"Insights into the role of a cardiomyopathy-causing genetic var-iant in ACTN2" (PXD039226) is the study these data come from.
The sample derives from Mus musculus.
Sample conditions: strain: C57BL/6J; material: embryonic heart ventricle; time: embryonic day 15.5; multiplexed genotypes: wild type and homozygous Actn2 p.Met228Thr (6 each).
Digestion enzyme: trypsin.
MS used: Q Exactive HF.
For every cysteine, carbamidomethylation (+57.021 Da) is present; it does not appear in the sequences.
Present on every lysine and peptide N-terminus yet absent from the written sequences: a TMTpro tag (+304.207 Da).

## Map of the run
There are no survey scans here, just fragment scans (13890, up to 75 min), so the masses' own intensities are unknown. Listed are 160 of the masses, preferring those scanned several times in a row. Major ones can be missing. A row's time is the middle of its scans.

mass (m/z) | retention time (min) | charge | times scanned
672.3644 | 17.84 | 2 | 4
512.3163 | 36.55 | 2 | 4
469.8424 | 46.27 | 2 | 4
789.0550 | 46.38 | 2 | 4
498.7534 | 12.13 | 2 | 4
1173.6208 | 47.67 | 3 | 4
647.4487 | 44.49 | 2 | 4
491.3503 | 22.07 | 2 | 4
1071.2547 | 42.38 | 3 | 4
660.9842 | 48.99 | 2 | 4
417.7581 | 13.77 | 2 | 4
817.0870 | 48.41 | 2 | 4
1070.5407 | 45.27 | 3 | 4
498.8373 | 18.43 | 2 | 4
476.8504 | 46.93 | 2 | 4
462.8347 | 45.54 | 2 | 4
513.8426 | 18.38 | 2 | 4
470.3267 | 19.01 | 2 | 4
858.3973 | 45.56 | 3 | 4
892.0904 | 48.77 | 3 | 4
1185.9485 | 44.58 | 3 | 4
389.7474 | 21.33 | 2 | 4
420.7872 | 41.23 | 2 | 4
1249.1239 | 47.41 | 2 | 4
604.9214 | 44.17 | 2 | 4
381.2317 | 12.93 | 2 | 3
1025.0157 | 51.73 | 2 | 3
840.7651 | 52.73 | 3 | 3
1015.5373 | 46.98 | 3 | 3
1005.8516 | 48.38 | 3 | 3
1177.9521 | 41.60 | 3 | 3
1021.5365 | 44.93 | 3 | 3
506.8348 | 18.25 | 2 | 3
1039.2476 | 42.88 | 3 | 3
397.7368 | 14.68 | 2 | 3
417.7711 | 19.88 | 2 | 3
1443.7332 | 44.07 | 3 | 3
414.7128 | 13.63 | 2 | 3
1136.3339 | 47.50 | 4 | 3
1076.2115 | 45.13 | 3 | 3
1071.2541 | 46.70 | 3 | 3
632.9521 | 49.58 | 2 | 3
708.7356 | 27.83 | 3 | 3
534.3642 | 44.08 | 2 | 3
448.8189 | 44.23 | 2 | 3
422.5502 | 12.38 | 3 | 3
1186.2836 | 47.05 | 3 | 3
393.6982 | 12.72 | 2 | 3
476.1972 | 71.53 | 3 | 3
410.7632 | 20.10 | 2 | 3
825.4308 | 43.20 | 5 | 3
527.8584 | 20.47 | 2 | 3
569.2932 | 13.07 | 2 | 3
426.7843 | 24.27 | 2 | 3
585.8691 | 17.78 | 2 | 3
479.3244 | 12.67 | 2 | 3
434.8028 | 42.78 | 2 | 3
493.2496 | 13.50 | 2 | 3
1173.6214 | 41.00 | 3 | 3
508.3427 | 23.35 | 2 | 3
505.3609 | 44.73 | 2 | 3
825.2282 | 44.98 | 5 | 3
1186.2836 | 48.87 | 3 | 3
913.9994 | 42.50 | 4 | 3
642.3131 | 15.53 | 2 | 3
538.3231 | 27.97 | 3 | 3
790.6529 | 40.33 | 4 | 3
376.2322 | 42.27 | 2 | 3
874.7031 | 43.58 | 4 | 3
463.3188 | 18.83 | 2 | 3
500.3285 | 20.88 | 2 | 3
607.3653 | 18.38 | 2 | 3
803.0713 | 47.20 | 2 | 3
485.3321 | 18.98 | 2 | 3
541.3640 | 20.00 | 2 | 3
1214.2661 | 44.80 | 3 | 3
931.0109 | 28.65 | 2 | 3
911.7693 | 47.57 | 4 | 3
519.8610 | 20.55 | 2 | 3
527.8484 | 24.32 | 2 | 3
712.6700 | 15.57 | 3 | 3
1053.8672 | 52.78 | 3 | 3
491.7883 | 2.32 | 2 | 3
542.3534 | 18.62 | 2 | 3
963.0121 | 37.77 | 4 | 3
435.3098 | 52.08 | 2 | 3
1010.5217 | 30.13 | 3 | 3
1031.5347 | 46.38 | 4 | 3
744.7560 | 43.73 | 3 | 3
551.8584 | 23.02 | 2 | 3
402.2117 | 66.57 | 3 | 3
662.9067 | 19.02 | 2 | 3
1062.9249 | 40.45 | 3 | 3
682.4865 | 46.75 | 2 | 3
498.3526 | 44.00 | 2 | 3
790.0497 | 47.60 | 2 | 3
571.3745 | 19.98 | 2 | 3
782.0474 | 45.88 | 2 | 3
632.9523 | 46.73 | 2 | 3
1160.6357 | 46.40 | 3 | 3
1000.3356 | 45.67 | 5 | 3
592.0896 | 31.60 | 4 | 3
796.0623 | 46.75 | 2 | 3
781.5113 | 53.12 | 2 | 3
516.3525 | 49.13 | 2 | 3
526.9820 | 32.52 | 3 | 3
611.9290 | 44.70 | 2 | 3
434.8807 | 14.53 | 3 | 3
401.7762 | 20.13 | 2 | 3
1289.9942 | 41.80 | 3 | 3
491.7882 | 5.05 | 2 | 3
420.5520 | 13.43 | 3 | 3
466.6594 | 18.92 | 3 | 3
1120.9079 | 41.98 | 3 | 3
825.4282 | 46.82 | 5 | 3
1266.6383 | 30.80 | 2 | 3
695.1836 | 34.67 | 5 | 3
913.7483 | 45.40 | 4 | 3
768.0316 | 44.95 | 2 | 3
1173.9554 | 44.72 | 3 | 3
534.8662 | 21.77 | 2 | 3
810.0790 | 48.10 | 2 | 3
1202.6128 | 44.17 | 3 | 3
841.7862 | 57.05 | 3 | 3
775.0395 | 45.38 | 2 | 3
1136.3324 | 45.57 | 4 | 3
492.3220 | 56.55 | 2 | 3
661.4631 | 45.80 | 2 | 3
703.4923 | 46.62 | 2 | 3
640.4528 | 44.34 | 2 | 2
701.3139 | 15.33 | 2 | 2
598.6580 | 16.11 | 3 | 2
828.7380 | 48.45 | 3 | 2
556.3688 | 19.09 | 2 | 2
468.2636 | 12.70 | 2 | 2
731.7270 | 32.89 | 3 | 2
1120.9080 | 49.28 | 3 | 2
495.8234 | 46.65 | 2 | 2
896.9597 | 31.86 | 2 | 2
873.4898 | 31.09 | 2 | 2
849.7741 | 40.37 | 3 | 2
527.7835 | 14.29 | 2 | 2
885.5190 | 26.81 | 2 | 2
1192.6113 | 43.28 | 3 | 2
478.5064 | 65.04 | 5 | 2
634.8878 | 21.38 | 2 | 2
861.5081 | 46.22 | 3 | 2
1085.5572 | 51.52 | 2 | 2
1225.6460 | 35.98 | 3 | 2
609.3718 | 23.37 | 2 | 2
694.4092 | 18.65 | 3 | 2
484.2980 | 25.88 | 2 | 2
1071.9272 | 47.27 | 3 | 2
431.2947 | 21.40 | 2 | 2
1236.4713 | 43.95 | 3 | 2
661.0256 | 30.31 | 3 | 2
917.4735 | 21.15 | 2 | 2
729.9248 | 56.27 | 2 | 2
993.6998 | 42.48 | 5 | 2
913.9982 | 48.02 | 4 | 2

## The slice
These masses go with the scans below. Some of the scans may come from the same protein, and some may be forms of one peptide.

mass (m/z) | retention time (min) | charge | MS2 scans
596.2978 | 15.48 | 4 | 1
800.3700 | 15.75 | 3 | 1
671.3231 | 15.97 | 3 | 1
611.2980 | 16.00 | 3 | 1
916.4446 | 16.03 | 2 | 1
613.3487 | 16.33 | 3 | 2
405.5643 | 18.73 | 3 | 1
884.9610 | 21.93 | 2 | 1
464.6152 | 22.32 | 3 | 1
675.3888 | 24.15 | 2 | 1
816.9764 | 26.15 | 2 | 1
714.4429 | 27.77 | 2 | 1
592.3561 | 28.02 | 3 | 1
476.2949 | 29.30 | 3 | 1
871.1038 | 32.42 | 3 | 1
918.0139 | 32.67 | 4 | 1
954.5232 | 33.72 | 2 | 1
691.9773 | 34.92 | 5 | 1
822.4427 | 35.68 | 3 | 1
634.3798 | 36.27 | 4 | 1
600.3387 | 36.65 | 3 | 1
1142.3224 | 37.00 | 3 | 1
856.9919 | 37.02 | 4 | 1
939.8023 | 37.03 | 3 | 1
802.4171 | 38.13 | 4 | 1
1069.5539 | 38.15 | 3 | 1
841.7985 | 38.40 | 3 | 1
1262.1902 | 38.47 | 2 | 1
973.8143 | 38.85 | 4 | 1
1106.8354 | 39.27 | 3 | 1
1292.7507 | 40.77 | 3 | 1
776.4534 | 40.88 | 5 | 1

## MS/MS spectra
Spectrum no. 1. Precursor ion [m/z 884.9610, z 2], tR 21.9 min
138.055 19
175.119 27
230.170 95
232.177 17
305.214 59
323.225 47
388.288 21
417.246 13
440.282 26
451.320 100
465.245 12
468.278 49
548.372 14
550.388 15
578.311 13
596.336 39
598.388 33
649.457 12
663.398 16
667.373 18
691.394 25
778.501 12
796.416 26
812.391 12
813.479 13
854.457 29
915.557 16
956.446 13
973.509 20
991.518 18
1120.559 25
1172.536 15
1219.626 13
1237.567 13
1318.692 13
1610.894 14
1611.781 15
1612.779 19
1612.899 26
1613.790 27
Shortlist:
* YQAECSQFK (prob. 0.99)
Source protein: Desmoplakin (Dsp, E9Q557)
Peak labels:
ion	m/z
y1	451.320
intact tag	305.214
b1	468.278
b2	596.336
y2	598.388
a1	440.282
b4	796.416
y5	973.509
b3	667.373
y4	813.479
b5	956.446

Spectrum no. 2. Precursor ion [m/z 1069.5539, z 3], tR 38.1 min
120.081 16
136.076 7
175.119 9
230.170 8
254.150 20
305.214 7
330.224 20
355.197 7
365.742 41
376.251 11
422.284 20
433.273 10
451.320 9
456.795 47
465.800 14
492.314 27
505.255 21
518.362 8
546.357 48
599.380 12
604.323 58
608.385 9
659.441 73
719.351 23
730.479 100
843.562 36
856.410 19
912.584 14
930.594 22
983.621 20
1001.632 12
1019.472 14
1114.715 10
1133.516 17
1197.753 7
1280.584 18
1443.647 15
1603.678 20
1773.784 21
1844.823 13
Shortlist:
* AGLLALSALTFAGLCYFNYHDVGICR (prob. 0.99)
Source protein: Succinate dehydrogenase [ubiquinone] cytochrome b small subunit, mitochondrial (Sdhd, Q9CXV1)
Peak labels:
ion	m/z
b5	730.479
b4	659.441
y5	604.323
b3	546.357
b6	843.562
y6	719.351
b7	930.594
y4	505.255
y14	1773.784
b8-H2O	983.621
y12	1603.678
y7	856.410
y10	1280.584
y9	1133.516
Imm-F	120.081
y11	1443.647
b7-H2O	912.584
y8	1019.472
y15	1844.823
b8	1001.632
b1	376.251
b9	1114.715
b2	433.273
y1	175.119
a3	518.362
b10-H2O	1197.753
intact tag	305.214
Imm-Y	136.076

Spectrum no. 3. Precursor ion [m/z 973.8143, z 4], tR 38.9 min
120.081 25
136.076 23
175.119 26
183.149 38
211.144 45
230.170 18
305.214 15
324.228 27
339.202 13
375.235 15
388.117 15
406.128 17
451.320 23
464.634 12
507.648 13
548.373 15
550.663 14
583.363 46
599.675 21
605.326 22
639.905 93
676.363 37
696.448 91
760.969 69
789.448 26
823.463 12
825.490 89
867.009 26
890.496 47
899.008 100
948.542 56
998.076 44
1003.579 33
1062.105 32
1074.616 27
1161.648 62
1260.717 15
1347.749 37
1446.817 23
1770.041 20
Shortlist:
* KGGISNILEEM[+15.9949]VVQPLLVSVSALTLATETVR (prob. 0.99)
Source protein: T-complex protein 1 subunit delta (Cct4, P80315)
Peak labels:
ion	m/z
b11²⁺	899.008
b7²⁺	639.905
b8²⁺	696.448
b10²⁺	825.490
b9²⁺	760.969
y11	1161.648
b12²⁺	948.542
y8	890.496
b6²⁺	583.363
int PL	211.144
b13²⁺	998.076
int PL-CO	183.149
y13	1347.749
y6	676.363
y9	1003.579
b14²⁺	1062.105
int PLL	324.228
y10	1074.616
y1	175.119
y7	789.448
y14	1446.817
y5	605.326
y17	1770.041
int EEM[+15.9949]	406.128
y3	375.235
intact tag	305.214
y12	1260.717
int EEM[+15.9949]-H2O	388.117
int QPL	339.202

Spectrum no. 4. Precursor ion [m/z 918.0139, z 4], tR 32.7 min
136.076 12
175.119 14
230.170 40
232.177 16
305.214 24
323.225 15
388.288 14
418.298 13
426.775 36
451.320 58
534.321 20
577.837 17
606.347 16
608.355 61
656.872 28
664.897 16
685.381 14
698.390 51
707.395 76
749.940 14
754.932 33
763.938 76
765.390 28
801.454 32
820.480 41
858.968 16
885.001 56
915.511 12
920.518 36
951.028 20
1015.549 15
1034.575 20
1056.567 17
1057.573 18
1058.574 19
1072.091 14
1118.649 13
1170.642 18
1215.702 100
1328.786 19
Shortlist: none found

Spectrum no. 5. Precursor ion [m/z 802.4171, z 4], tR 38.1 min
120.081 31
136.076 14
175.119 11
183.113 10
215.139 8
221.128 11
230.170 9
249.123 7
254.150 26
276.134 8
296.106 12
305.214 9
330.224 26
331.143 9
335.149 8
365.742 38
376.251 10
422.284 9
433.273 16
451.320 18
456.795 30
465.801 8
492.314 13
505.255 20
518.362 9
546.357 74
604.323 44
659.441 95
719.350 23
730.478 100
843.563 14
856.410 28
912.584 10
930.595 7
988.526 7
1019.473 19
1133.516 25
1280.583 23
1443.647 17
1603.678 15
The same neutral mass as scan 2, in a different charge state and at about the same time. Recurring here: scan 2's y5, y6, y7, y8, y9, y10, y11 and y12.
Shortlist:
* AGLLALSALTFAGLCYFNYHDVGICR (prob. 0.99)
Source protein: Succinate dehydrogenase [ubiquinone] cytochrome b small subunit, mitochondrial (Sdhd, Q9CXV1)
Peak labels:
ion	m/z
b5	730.478
b4	659.441
b3	546.357
y5	604.323
Imm-F	120.081
y7	856.410
y9	1133.516
y10	1280.583
y6	719.350
y4	505.255
y8	1019.473
y11	1443.647
b2	433.273
y12	1603.678
Imm-Y	136.076
b6	843.563
int TF-CO	221.128
y1	175.119
b7-H2O	912.584
b1	376.251
a3	518.362
intact tag	305.214
int GLC	331.143
int FAG	276.134
y2	335.149
int LT	215.139
b7	930.595
int TF	249.123

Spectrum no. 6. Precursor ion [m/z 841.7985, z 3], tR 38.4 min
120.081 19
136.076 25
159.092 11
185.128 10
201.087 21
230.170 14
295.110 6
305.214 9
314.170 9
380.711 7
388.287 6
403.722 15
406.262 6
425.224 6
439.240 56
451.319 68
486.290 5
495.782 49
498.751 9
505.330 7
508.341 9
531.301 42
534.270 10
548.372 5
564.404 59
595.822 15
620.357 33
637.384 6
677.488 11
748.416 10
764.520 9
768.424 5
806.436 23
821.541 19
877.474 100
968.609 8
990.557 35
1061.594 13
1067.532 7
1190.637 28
Shortlist:
* TVDWALAEYMAFGSLLK (prob. 0.99)
Source protein: 2-oxoglutarate dehydrogenase complex component E1 (Ogdh, Q60597)
Peak labels:
ion	m/z
b5	877.474
y1	451.319
y2	564.404
b6	990.557
b3	620.357
b8	1190.637
Imm-Y	136.076
b4	806.436
int AE	201.087
Imm-F	120.081
y5	821.541
b7	1061.594
Imm-W	159.092
y3	677.488
int AL	185.128
int LAE	314.170
y4	764.520
intact tag	305.214
y6	968.609
b2	505.330
b1	406.262
int YM	295.110

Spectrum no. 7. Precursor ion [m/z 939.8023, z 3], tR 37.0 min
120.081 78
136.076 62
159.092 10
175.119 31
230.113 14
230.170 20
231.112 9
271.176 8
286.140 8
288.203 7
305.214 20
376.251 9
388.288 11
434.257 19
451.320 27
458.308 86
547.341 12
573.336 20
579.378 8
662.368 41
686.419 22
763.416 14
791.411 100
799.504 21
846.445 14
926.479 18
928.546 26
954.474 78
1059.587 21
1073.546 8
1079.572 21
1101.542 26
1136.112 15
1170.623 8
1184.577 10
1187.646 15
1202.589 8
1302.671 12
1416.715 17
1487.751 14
Shortlist:
* ELDEYFTQANDQMEIIDGLIR (prob. 0.99)
Source protein: Desmoplakin (Dsp, E9Q557)
Peak labels:
ion	m/z
b4	791.411
y4	458.308
b5	954.474
Imm-F	120.081
Imm-Y	136.076
b3	662.368
y1	175.119
b6	1101.542
y8	928.546
y6	686.419
y9	1059.587
y7	799.504
intact tag	305.214
y5	573.336
b1	434.257
a5	926.479
y12	1416.715
y10	1187.646
y13	1487.751
a4	763.416
int TQ	230.113
b2	547.341
y11	1302.671
b7-H2O	1184.577
int IDG	286.140
y2-NH3	271.176
a6	1073.546
y10-NH3	1170.623
b7	1202.589
y2	288.203

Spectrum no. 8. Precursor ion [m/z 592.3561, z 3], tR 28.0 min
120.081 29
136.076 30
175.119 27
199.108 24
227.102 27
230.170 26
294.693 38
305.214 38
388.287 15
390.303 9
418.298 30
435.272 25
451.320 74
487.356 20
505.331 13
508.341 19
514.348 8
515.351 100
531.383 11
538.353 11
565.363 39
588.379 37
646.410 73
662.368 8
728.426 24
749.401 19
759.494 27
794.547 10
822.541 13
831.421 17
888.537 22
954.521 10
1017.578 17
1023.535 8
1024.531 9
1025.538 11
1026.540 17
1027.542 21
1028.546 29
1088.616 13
Shortlist:
* IEVLEEELRLAR with an M+1 precursor (prob. 0.90)
Source protein: Desmoplakin (Dsp, E9Q557)
Peak labels:
ion	m/z
b3	646.410
intact tag	305.214
b1	418.298
b4	759.494
y1	175.119
b5	888.537
b6	1017.578
a1	390.303

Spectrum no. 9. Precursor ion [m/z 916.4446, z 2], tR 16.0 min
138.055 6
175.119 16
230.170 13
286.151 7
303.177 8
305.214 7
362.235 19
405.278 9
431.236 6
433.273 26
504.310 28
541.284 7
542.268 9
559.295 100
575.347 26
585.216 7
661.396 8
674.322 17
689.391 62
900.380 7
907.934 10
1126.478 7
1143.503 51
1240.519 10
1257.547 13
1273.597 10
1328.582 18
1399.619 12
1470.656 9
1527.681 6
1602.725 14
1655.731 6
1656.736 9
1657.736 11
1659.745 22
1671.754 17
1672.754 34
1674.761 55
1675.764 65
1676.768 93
Shortlist:
* GAAANPENEDQQQR (prob. 0.99)
Source protein: Talin-2 (Tln2, Q71LX4)
Peak labels:
ion	m/z
y4	559.295
b5	689.391
y9	1143.503
b3	504.310
b4	575.347
b2	433.273
b1	362.235
y11	1328.582
y5	674.322
y1	175.119
y10	1257.547
y12	1399.619
b10	1273.597
y10-NH3	1240.519
prec-NH3²⁺	907.934
y4-NH3	542.268
y13	1470.656
a2	405.278
a5	661.396
y2	303.177
y9-NH3	1126.478
intact tag	305.214
y4-H2O	541.284
y2-NH3	286.151
y7-NH3	900.380
int PENED	585.216
y3	431.236

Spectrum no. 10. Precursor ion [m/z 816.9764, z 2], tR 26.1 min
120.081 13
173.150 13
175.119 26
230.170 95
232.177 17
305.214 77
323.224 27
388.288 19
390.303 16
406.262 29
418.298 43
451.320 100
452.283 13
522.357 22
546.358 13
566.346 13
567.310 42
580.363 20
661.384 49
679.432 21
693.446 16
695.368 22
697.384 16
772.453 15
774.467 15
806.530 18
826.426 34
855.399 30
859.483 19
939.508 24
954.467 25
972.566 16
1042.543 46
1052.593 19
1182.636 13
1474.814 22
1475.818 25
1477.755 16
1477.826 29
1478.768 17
Shortlist:
* LQDISSYAK (prob. 0.99)
Source protein: Desmoplakin (Dsp, E9Q557)
Peak labels:
ion	m/z
y1	451.320
intact tag	305.214
b3	661.384
b1	418.298
y2	522.357
y5	859.483
a1	390.303
y6	972.566
y4	772.453
b4	774.467
b8	1182.636
b2	546.358
Probably mixed in: TYQEILEK/2 at m/z 816.48, with y2 580.363, y3 693.446, b3 697.384, y4 806.530, b4 826.426, b5 939.508, b6 1052.593

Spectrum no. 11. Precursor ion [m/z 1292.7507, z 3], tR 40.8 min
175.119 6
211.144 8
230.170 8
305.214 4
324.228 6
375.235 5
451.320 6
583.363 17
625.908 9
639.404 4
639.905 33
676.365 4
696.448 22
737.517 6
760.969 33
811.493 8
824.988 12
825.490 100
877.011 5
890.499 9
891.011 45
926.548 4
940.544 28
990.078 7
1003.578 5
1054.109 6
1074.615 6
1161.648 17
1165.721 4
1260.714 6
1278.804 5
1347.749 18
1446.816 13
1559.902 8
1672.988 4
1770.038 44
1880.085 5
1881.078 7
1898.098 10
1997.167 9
Against scan 3, the neutral mass is about 16.00 Da lighter. Recurring here: scan 3's y8, y9, y10, y11, y12, y13, y14 and y17. Shifted by that mass, divided by the ion's charge: that scan's b11²⁺ to 891.011, b12²⁺ to 940.544, b13²⁺ to 990.078, b14²⁺ to 1054.109.
Shortlist:
* KGGISNILEEMVVQPLLVSVSALTLATETVR (prob. 0.99)
Source protein: T-complex protein 1 subunit delta (Cct4, P80315)
Peak labels:
ion	m/z
b10²⁺	825.490
b11²⁺	891.011
y17	1770.038
b7²⁺	639.905
b9²⁺	760.969
b12²⁺	940.544
b8²⁺	696.448
y13	1347.749
y11	1161.648
b6²⁺	583.363
y14	1446.816
y18	1898.098
y19	1997.167
y8	890.499
int PL	211.144
y15	1559.902
y18-NH3	1881.078
b13²⁺	990.078
int PLL	324.228
y12	1260.714
b14²⁺	1054.109
y1	175.119
y10	1074.615
b1	737.517
y17-NH3²⁺	877.011
b12	1880.085
y3	375.235
b7	1278.804
y9	1003.578
y6	676.365
intact tag	305.214
y16	1672.988
b6	1165.721

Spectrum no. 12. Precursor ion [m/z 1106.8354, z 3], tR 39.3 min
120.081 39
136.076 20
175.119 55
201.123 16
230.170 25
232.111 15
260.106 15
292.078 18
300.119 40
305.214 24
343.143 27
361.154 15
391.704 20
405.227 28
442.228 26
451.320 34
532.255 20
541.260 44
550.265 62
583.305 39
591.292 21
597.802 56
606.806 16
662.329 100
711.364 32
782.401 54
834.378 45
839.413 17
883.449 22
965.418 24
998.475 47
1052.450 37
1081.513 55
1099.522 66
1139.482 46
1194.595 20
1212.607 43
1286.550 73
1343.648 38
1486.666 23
Shortlist:
* YDQATDTIMCVTESIFSSMGDAGEMVR (prob. 0.99)
Source protein: Talin-2 (Tln2, Q71LX4)
Peak labels:
ion	m/z
y6	662.329
y12	1286.550
b7	1099.522
b7-H2O	1081.513
y1	175.119
b4	782.401
b6	998.475
y11	1139.482
y8	834.378
b8	1212.607
b2	583.305
Imm-F	120.081
b9	1343.648
y10	1052.450
b3	711.364
y3	405.227
int CVT-H2O	343.143
intact tag	305.214
y9	965.418
y14	1486.666
b5	883.449
y5	591.292
b8-H2O	1194.595
Imm-Y	136.076
int MC	292.078
int VT	201.123
int CV-CO	232.111
int CV	260.106
int CVT	361.154

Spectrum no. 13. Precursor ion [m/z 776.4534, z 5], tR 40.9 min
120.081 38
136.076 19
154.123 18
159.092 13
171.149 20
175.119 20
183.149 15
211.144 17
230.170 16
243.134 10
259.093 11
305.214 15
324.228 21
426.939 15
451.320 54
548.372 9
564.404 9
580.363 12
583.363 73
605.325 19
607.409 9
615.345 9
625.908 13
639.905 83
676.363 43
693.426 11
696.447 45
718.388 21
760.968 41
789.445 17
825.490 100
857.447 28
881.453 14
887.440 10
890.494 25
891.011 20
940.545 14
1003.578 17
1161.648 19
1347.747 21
Shortlist:
* KGGISNILEEMVVQPLLVSVSALTLATETVR with an M+2 precursor (prob. 0.98)
Source protein: T-complex protein 1 subunit delta (Cct4, P80315)
Peak labels:
ion	m/z
b10²⁺	825.490
b7²⁺	639.905
b6²⁺	583.363
b8²⁺	696.447
y6	676.363
b9²⁺	760.968
y8	890.494
int PLL	324.228
y13	1347.747
b11²⁺	891.011
y1	175.119
y5	605.325
y11	1161.648
y9	1003.578
int PL	211.144
y7	789.445
int PL-CO	183.149
intact tag	305.214
b12²⁺	940.545
int EE	259.093
int LE	243.134

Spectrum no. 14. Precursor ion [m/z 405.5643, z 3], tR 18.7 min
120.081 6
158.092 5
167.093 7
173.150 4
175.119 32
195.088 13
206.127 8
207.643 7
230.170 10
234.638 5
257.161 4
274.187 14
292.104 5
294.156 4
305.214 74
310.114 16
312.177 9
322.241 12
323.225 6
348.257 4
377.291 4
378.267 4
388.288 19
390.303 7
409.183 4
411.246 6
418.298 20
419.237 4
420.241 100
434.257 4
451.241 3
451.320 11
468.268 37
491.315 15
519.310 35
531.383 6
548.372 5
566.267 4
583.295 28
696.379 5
Shortlist:
* DVLDGHVR (prob. 0.99)
Source protein: Desmoplakin (Dsp, E9Q557)
Peak labels:
ion	m/z
b1	420.241
intact tag	305.214
y4	468.268
b2	519.310
y1	175.119
y5	583.295
int DGH	310.114
a2	491.315
y2	274.187
int GH	195.088
y3²⁺	206.127
int GH-CO	167.093
y3	411.246
y6	696.379
y1-NH3	158.092
y4²⁺	234.638
int GHV	294.156
y2-NH3	257.161
y5-NH3	566.267
int DGHV	409.183
y4-NH3	451.241

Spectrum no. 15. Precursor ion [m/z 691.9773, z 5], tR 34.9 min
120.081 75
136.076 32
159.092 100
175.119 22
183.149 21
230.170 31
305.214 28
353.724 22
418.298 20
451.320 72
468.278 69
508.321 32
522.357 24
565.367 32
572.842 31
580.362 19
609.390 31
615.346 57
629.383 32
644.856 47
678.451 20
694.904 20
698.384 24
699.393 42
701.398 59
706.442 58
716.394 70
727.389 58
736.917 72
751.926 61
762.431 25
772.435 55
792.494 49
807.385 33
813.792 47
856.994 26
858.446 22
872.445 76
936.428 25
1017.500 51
Shortlist:
* YFTWDPTRFPQPLNMLEHLASKR (prob. 0.99)
Source protein: Neutral alpha-glucosidase AB (Ganab, Q8BHN3)
Peak labels:
ion	m/z
Imm-W	159.092
b11²⁺	872.445
Imm-F	120.081
b3	716.394
b1	468.278
y10²⁺	751.926
int PTRFPQ	727.389
b2	615.346
b5	1017.500
y18³⁺	813.792
y8²⁺	629.383
Imm-Y	136.076
y6²⁺	508.321
y7²⁺	572.842
intact tag	305.214
y12²⁺	856.994
b3-H2O	698.384
y1	175.119
y9²⁺	694.904
Probably mixed in: LFIGGLSFETTDDSLR/3 at m/z 692.37, with b2 565.367, b3 678.451, b5 792.494, y7 807.385, y8 936.428

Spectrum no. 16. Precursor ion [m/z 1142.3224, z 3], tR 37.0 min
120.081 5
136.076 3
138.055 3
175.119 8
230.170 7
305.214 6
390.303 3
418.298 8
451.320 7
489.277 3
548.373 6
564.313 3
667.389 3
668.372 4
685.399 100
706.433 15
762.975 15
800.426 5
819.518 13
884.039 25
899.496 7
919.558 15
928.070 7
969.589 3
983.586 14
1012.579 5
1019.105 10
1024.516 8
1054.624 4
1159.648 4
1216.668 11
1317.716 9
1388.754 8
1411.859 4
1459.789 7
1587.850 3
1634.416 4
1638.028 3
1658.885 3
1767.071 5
Shortlist:
* IGLVRPGTALELLEAQAATGFIVDPVSNLR (prob. 0.99)
Source protein: Desmoplakin (Dsp, E9Q557)
Peak labels:
ion	m/z
y6	685.399
b14²⁺	884.039
b11²⁺	706.433
b15²⁺	919.558
b12²⁺	762.975
b16²⁺	983.586
b13²⁺	819.518
y11	1216.668
b17²⁺	1019.105
y12	1317.716
y13	1388.754
b1	418.298
y1	175.119
y14	1459.789
y8	899.496
intact tag	305.214
Imm-F	120.081
y9	1012.579
b14	1767.071
y7	800.426
y6-NH3	668.372
b11	1411.859
b18²⁺	1054.624
y10	1159.648
y16	1658.885
a1	390.303
y6-H2O	667.389
y15	1587.850
y4	489.277
b13	1638.028

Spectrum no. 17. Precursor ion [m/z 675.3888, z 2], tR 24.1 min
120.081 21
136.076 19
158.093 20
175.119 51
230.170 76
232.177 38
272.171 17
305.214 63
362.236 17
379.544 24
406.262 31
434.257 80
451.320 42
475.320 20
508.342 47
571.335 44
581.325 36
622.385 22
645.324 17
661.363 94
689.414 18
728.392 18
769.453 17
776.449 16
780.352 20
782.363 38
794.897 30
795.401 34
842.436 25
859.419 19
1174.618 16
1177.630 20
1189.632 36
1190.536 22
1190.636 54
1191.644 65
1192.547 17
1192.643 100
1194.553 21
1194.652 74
Shortlist:
* GIVDSITGQR (prob. 0.99)
Source protein: Desmoplakin (Dsp, E9Q557)
Peak labels:
ion	m/z
y6	661.363
intact tag	305.214
y1	175.119
b2	475.320
y1-NH3	158.093
b4	689.414
b1	362.236
b5	776.449

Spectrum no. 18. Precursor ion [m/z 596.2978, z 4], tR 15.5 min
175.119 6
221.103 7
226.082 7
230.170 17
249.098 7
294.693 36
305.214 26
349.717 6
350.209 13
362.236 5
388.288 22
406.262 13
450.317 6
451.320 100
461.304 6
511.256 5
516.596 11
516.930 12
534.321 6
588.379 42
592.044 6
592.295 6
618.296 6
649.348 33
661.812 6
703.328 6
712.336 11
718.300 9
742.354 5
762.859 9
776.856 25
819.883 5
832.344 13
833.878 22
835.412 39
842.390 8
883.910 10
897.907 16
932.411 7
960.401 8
Shortlist:
* TQDADERDSTENQHK (prob. 0.99)
Source protein: Ubiquitin carboxyl-terminal hydrolase 8 (Usp8, Q80U87)
Peak labels:
ion	m/z
y1	451.320
y2	588.379
b5	835.412
y2²⁺	294.693
b3	649.348
intact tag	305.214
b11²⁺	776.856
b12²⁺	833.878
b13²⁺	897.907
y3-NH3²⁺	350.209
b1	406.262
y10³⁺+i	516.930
b10²⁺	712.336
y10³⁺	516.596
b2	534.321
b9²⁺	661.812
b8²⁺	618.296
b10-H2O²⁺	703.328
prec-NH3⁴⁺	592.044
prec-NH3⁴⁺+i	592.295

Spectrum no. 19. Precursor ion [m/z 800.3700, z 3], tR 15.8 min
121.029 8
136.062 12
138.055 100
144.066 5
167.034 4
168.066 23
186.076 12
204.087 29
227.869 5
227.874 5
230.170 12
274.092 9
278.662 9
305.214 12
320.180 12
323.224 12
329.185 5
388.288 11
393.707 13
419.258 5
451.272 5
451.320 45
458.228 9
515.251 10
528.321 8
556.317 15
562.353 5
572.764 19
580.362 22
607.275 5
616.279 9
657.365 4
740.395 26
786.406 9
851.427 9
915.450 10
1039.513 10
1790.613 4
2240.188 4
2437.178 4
Shortlist:
* GGHTEENDSEGNQCEK (prob. 0.99)
Source protein: Zinc finger protein 869 (Zfp869, Q9DC47)
Peak labels:
ion	m/z
y1	451.320
y3	740.395
y2	580.362
b8²⁺	572.764
b3	556.317
b5²⁺	393.707
intact tag	305.214
b4-H2O²⁺	320.180
y6	1039.513
b7²⁺	515.251
b6	915.450
b6²⁺	458.228
b9²⁺	616.279
y4-NH3	851.427
b3²⁺	278.662
b5	786.406
a3	528.321
y2-H2O	562.353
b2	419.258
b9-H2O²⁺	607.275
b4²⁺	329.185
b4	657.365

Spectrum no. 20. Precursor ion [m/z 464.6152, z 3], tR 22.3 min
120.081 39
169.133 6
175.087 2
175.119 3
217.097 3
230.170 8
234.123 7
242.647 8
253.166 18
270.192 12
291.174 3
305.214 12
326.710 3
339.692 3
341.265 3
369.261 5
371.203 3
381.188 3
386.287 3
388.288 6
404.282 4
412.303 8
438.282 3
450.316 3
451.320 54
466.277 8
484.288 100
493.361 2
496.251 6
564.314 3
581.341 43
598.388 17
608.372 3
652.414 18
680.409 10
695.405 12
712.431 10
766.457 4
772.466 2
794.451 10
Shortlist: unidentified

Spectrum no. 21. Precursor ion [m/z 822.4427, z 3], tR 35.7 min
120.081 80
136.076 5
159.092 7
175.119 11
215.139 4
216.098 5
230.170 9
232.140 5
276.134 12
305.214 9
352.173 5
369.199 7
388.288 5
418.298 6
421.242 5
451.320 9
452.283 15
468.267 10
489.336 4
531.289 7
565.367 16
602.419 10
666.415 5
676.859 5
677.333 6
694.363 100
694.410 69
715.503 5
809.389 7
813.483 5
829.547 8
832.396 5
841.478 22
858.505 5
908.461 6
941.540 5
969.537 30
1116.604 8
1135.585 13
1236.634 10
Shortlist:
* FLEFQFLTGGLVDPEVHGR (prob. 0.99)
Source protein: Desmoplakin (Dsp, E9Q557)
Peak labels:
ion	m/z
y6	694.363
Imm-F	120.081
b3	694.410
b5	969.537
b4	841.478
b2	565.367
b1	452.283
y11	1135.585
int FQ	276.134
y1	175.119
y4	468.267
y12	1236.634
intact tag	305.214
b6	1116.604
y3	369.199
y7	809.389
y8	908.461
y6-NH3	677.333
int TGG	216.098
a5	941.540
y3-NH3	352.173
y2	232.140
a3	666.415
a4	813.483
int LT	215.139

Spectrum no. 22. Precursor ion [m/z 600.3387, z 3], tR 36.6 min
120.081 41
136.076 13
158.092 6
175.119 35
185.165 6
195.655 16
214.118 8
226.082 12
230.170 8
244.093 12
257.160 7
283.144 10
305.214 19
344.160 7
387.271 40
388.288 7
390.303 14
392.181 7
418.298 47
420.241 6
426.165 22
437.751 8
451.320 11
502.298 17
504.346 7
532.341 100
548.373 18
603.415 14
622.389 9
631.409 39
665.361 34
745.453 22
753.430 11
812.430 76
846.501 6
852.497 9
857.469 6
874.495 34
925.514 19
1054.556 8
Shortlist:
* INVNEIFYDLVR (prob. 0.99)
Source protein: Ras-related protein Rap-1A (Rap1a, P62835) (or a close relative)
Peak labels:
ion	m/z
b2	532.341
y6	812.430
b1	418.298
Imm-F	120.081
y3	387.271
b3	631.409
y1	175.119
b5	874.495
y5	665.361
b4	745.453
int FYD	426.165
y7	925.514
intact tag	305.214
y4	502.298
a1	390.303
a3	603.415
Imm-Y	136.076
int NE-H2O	226.082
int NE	244.093
y8	1054.556
int NV	214.118
int YDL	392.181
y2-NH3	257.160
a2	504.346
b5-NH3	857.469
a5	846.501
y1-NH3	158.092

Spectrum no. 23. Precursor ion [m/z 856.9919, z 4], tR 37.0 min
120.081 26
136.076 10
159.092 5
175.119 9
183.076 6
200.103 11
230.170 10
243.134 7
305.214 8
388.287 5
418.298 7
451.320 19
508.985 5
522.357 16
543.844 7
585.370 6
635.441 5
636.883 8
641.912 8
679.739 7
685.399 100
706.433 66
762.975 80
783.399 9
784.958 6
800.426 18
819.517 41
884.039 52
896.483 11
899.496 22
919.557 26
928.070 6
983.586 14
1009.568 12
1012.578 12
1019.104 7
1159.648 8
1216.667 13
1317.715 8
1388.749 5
The same neutral mass as scan 16, in a different charge state and at about the same time. The peaks in common include that scan's y6, y7, y8, y9, y10, y11, y12 and y13.
Shortlist:
* IGLVRPGTALELLEAQAATGFIVDPVSNLR (prob. 0.99)
Source protein: Desmoplakin (Dsp, E9Q557)
Peak labels:
ion	m/z
y6	685.399
b12²⁺	762.975
b11²⁺	706.433
b14²⁺	884.039
b13²⁺	819.517
Imm-F	120.081
b15²⁺	919.557
y8	899.496
y7	800.426
b16²⁺	983.586
y11	1216.667
y9	1012.578
int AQ	200.103
y7-NH3	783.399
y1	175.119
y10	1159.648
intact tag	305.214
y12	1317.715
b10²⁺	641.912
b1	418.298
b17²⁺	1019.104
int LE	243.134
b9²⁺	585.370
y13	1388.749

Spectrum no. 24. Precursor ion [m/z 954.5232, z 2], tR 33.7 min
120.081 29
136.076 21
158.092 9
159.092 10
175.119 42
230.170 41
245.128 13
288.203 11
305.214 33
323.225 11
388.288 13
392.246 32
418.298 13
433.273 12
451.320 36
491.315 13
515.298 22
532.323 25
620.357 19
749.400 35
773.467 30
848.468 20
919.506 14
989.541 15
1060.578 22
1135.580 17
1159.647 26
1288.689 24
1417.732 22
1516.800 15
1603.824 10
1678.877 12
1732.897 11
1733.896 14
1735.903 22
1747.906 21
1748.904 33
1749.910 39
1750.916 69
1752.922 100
Shortlist:
* SVEEVASEIQPFLR (prob. 0.99)
Source protein: Desmoplakin (Dsp, E9Q557)
Peak labels:
ion	m/z
y1	175.119
b4	749.400
intact tag	305.214
b1	392.246
y6	773.467
Imm-F	120.081
y10	1159.647
y4	532.323
y11	1288.689
y9	1060.578
y12	1417.732
y4-NH3	515.298
b5	848.468
b3	620.357
b8	1135.580
y8	989.541
y13	1516.800
b6	919.506
int PF	245.128
b2	491.315
y2	288.203
b12-NH3	1603.824
y1-NH3	158.092

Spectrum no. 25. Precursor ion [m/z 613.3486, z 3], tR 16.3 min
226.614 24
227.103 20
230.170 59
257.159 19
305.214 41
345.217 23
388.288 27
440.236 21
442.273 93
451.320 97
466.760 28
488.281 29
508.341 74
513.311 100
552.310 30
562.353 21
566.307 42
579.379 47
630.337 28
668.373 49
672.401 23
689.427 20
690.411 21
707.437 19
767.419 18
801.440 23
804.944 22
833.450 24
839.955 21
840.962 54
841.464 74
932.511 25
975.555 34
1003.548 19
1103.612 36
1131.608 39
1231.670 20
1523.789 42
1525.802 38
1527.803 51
Shortlist:
* RVEENAQQQK (prob. 0.99)
Source protein: Desmoplakin (Dsp, E9Q557)
Peak labels:
ion	m/z
y1	451.320
y2	579.379
b7²⁺	566.307
intact tag	305.214
b7	1131.608
a7	1103.612
a6	975.555
b5²⁺	466.760
b8²⁺	630.337
b5	932.511
b3-NH3	672.401
b3²⁺	345.217
b4-NH3	801.440
y2-NH3	562.353
y3-NH3	690.411
b3	689.427
b6	1003.548
y3	707.437

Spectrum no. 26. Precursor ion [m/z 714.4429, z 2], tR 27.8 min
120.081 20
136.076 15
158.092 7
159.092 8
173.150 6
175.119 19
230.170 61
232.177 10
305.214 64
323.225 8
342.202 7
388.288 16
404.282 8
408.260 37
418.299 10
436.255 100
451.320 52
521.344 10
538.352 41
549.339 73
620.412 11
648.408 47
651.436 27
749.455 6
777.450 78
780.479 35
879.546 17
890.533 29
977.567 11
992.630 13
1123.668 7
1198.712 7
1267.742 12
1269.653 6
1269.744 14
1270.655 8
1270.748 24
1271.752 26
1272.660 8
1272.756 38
Shortlist:
* MLVELSK (prob. 0.99)
Source protein: T-complex protein 1 subunit delta (Cct4, P80315)
Peak labels:
ion	m/z
b1	436.255
b4	777.450
b2	549.339
intact tag	305.214
y1	451.320
b3	648.408
y2	538.352
a1	408.260
y4	780.479
b5	890.533
y3	651.436
y5	879.546
y6	992.630
b6	977.567
a3	620.412
a2	521.344
int LVE	342.202
a4	749.455

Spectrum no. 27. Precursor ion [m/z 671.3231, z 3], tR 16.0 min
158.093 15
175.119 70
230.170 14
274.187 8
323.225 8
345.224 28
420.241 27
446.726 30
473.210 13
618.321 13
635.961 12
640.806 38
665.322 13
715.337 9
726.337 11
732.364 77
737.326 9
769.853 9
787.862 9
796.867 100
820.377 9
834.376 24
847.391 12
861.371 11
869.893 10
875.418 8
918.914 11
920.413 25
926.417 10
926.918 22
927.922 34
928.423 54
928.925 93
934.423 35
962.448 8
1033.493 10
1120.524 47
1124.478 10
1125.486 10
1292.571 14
Shortlist:
* DSGRGDSVSDNGSEAVR (prob. 0.99)
Source protein: Programmed cell death protein 4 (Pdcd4, Q61823)
Peak labels:
ion	m/z
y16²⁺	796.867
y7	732.364
y1	175.119
y11	1120.524
b10²⁺	640.806
y9	934.423
b6²⁺	446.726
y3	345.224
b1	420.241
b14²⁺	834.376
y1-NH3	158.093
y13	1292.571
y6	618.321
prec-H2O³⁺	665.322
y8	847.391
b12²⁺	726.337
y10	1033.493
b15²⁺	869.893
b13²⁺	769.853
y7-NH3	715.337
y16-H2O²⁺	787.862
b6-NH3	875.418
b7-NH3	962.448
y2	274.187

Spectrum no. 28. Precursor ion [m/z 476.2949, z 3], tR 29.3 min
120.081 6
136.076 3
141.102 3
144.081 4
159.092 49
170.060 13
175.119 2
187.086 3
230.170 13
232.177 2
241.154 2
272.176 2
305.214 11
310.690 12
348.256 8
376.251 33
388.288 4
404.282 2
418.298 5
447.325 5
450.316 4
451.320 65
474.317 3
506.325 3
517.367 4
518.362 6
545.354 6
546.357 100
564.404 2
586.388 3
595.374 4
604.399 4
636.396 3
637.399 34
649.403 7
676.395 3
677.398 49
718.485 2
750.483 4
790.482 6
Shortlist:
* AVAMLWK (prob. 0.95)
Source protein: Succinate dehydrogenase [ubiquinone] cytochrome b small subunit, mitochondrial (Sdhd, Q9CXV1)
Peak labels:
ion	m/z
b3	546.357
y1	451.320
b4	677.398
Imm-W	159.092
y2	637.399
b1	376.251
y2-NH3²⁺	310.690
intact tag	305.214
a1	348.256
a4	649.403
b5	790.482
a3	518.362
a2	447.325
y3	750.483

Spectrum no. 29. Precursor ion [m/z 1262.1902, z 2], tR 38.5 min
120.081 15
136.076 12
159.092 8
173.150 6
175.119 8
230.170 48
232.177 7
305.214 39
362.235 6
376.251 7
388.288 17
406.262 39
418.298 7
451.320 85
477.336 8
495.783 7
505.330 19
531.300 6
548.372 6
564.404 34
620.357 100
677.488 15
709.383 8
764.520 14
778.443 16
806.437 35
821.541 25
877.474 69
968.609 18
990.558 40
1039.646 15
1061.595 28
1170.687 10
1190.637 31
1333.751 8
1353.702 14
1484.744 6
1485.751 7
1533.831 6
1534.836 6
Same neutral mass as scan 6, in a different charge state and at about the same time. Recurring here: scan 6's b7, b8, y1, y2, y3, y4, y5 and y6.
Shortlist:
* TVDWALAEYMAFGSLLK (prob. 0.99)
Source protein: 2-oxoglutarate dehydrogenase complex component E1 (Ogdh, Q60597)
Peak labels:
ion	m/z
b3	620.357
y1	451.320
b5	877.474
b6	990.558
intact tag	305.214
b1	406.262
b4	806.437
y2	564.404
b8	1190.637
b7	1061.595
y5	821.541
b2	505.330
y6	968.609
a4	778.443
y7	1039.646
Imm-F	120.081
y3	677.488
y4	764.520
b9	1353.702
Imm-Y	136.076
y8	1170.687
y9	1333.751
Imm-W	159.092
a2	477.336
b10+i	1485.751
b10	1484.744
y11+i	1534.836
y11	1533.831

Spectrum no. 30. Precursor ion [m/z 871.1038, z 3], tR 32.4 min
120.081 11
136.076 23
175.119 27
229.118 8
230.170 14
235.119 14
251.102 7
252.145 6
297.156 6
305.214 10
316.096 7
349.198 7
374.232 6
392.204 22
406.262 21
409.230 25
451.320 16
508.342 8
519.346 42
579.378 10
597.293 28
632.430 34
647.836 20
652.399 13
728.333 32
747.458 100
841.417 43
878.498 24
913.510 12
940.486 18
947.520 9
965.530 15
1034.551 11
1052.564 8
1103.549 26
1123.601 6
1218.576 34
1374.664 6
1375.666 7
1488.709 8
Shortlist:
* TIIDMSSANGVDYVIMGMPHR (prob. 0.99)
Source protein: 2-oxoglutarate dehydrogenase complex component E1 (Ogdh, Q60597)
Peak labels:
ion	m/z
b4	747.458
y7	841.417
b2	519.346
y10	1218.576
b3	632.430
y6	728.333
y5	597.293
y1	175.119
y9	1103.549
y3	409.230
b5	878.498
Imm-Y	136.076
y3-NH3	392.204
b1	406.262
y8	940.486
b6	965.530
int PH	235.119
b7-H2O	1034.551
intact tag	305.214
b6-H2O	947.520
int ID	229.118
b7	1052.564
y13	1488.709
y12+i	1375.666
b8	1123.601
y12	1374.664

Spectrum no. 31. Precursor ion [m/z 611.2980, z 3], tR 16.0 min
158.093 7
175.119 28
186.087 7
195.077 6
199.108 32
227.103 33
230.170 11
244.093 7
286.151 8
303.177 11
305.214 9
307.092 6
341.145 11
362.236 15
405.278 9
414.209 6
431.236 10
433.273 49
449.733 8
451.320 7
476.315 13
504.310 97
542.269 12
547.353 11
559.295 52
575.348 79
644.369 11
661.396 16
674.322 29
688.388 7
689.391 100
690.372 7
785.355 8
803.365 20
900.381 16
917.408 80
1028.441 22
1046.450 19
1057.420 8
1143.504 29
Same neutral mass as scan 9, in a different charge state and at about the same time. Recurring here: scan 9's b4, b5, y1, y2, y3, y4, y5 and y9.
Shortlist:
* GAAANPENEDQQQR (prob. 0.99)
Source protein: Talin-2 (Tln2, Q71LX4)
Peak labels:
ion	m/z
b5	689.391
b3	504.310
y7	917.408
b4	575.348
y4	559.295
b2	433.273
int PE	227.103
int PE-CO	199.108
y5	674.322
y9	1143.504
y1	175.119
y8-H2O	1028.441
y6	803.365
y8	1046.450
y7-NH3	900.381
a5	661.396
b1	362.236
a3	476.315
y4-NH3	542.269
y2	303.177
int NPE	341.145
a4	547.353
y3	431.236
intact tag	305.214
a2	405.278
y2-NH3	286.151
y6-H2O	785.355
int AN	186.087
int EN	244.093
y1-NH3	158.093
y3-NH3	414.209

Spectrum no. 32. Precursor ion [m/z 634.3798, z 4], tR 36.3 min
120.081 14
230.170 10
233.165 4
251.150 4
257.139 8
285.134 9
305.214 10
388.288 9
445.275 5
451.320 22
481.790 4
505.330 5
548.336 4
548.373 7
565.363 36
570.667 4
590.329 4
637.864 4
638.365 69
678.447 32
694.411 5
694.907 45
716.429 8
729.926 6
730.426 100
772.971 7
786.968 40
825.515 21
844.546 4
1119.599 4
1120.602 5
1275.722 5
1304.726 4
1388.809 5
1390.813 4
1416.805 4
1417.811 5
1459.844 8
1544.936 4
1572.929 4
Shortlist:
* SILRDALSDLALHFLNK (prob. 0.99)
Source protein: T-complex protein 1 subunit delta (Cct4, P80315)
Peak labels:
ion	m/z
b11²⁺	730.426
b9²⁺	638.365
b10²⁺	694.907
b12²⁺	786.968
y2	565.363
y3	678.447
y1	451.320
y4	825.515
Imm-F	120.081
intact tag	305.214
int HF	285.134
b11	1459.844
int HF-CO	257.139
b9	1275.722
b5²⁺	445.275
b2	505.330
b10	1388.809
int LH	251.150
y5²⁺	481.790
b12	1572.929
b13³⁺	570.667
y2-NH3	548.336
a12	1544.936

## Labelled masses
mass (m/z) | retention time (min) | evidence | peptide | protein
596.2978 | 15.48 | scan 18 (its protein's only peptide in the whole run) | TQDADERDSTENQHK | Usp8 (rests on one peptide)
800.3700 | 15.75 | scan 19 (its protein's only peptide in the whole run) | GGHTEENDSEGNQCEK | Zfp869 (rests on one peptide)
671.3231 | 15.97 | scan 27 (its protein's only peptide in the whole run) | DSGRGDSVSDNGSEAVR | Pdcd4 (rests on one peptide)
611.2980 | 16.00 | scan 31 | GAAANPENEDQQQR | Tln2
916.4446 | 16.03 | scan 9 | GAAANPENEDQQQR | Tln2
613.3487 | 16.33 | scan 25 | RVEENAQQQK | Dsp
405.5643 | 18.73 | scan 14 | DVLDGHVR | Dsp
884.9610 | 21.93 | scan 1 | YQAECSQFK | Dsp
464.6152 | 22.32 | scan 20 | unknown | -
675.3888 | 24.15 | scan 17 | GIVDSITGQR | Dsp
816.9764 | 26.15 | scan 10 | LQDISSYAK | Dsp
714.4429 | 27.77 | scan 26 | MLVELSK | Cct4
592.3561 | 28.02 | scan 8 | IEVLEEELRLAR with an M+1 precursor | Dsp
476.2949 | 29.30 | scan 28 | AVAMLWK | Sdhd
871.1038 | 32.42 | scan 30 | TIIDMSSANGVDYVIMGMPHR | Ogdh
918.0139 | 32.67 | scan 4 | unknown | -
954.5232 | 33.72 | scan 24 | SVEEVASEIQPFLR | Dsp
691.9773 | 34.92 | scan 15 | YFTWDPTRFPQPLNMLEHLASKR | Ganab
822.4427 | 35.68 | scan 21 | FLEFQFLTGGLVDPEVHGR | Dsp
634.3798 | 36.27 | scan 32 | SILRDALSDLALHFLNK | Cct4
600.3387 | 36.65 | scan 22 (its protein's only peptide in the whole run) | INVNEIFYDLVR | Rap1a (or a close relative) (rests on one peptide)
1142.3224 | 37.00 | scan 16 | IGLVRPGTALELLEAQAATGFIVDPVSNLR | Dsp
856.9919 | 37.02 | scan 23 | IGLVRPGTALELLEAQAATGFIVDPVSNLR | Dsp
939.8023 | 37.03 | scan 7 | ELDEYFTQANDQMEIIDGLIR | Dsp
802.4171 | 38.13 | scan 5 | AGLLALSALTFAGLCYFNYHDVGICR | Sdhd
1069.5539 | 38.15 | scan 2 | AGLLALSALTFAGLCYFNYHDVGICR | Sdhd
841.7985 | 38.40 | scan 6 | TVDWALAEYMAFGSLLK | Ogdh
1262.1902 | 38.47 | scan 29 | TVDWALAEYMAFGSLLK | Ogdh
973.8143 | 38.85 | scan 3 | KGGISNILEEM[+15.9949]VVQPLLVSVSALTLATETVR | Cct4
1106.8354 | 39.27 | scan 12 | YDQATDTIMCVTESIFSSMGDAGEMVR | Tln2
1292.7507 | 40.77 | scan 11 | KGGISNILEEMVVQPLLVSVSALTLATETVR | Cct4
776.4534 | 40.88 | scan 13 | KGGISNILEEMVVQPLLVSVSALTLATETVR with an M+2 precursor | Cct4

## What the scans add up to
- Scans 1, 7, 8, 10, 14, 16, 17, 21, 23, 24 and 25: 10 peptides of Desmoplakin (Dsp, E9Q557). These scans cover residues 118-138, 1046-1057, 1077-1085, 1437-1446, 1650-1657, 2012-2025, 2292-2321, 2652-2661, 2738-2756 and 2776-2784 of its 2883 residues.
- Scans 2, 5 and 28: 2 peptides of Succinate dehydrogenase [ubiquinone] cytochrome b small subunit, mitochondrial (Sdhd, Q9CXV1). These scans cover residues 126-158 of its 159 residues.
- Scans 3, 11, 13, 26 and 32: 3 peptides of T-complex protein 1 subunit delta (Cct4, P80315). These scans cover residues 90-96, 303-319 and 497-527 of its 539 residues.
- Scans 6, 29 and 30: 2 peptides of 2-oxoglutarate dehydrogenase complex component E1 (Ogdh, Q60597). These scans cover residues 292-312 and 650-666 of its 1023 residues.
- Scans 9, 12 and 31: 2 peptides of Talin-2 (Tln2, Q71LX4). These scans cover residues 802-828 and 880-893 of its 2375 residues.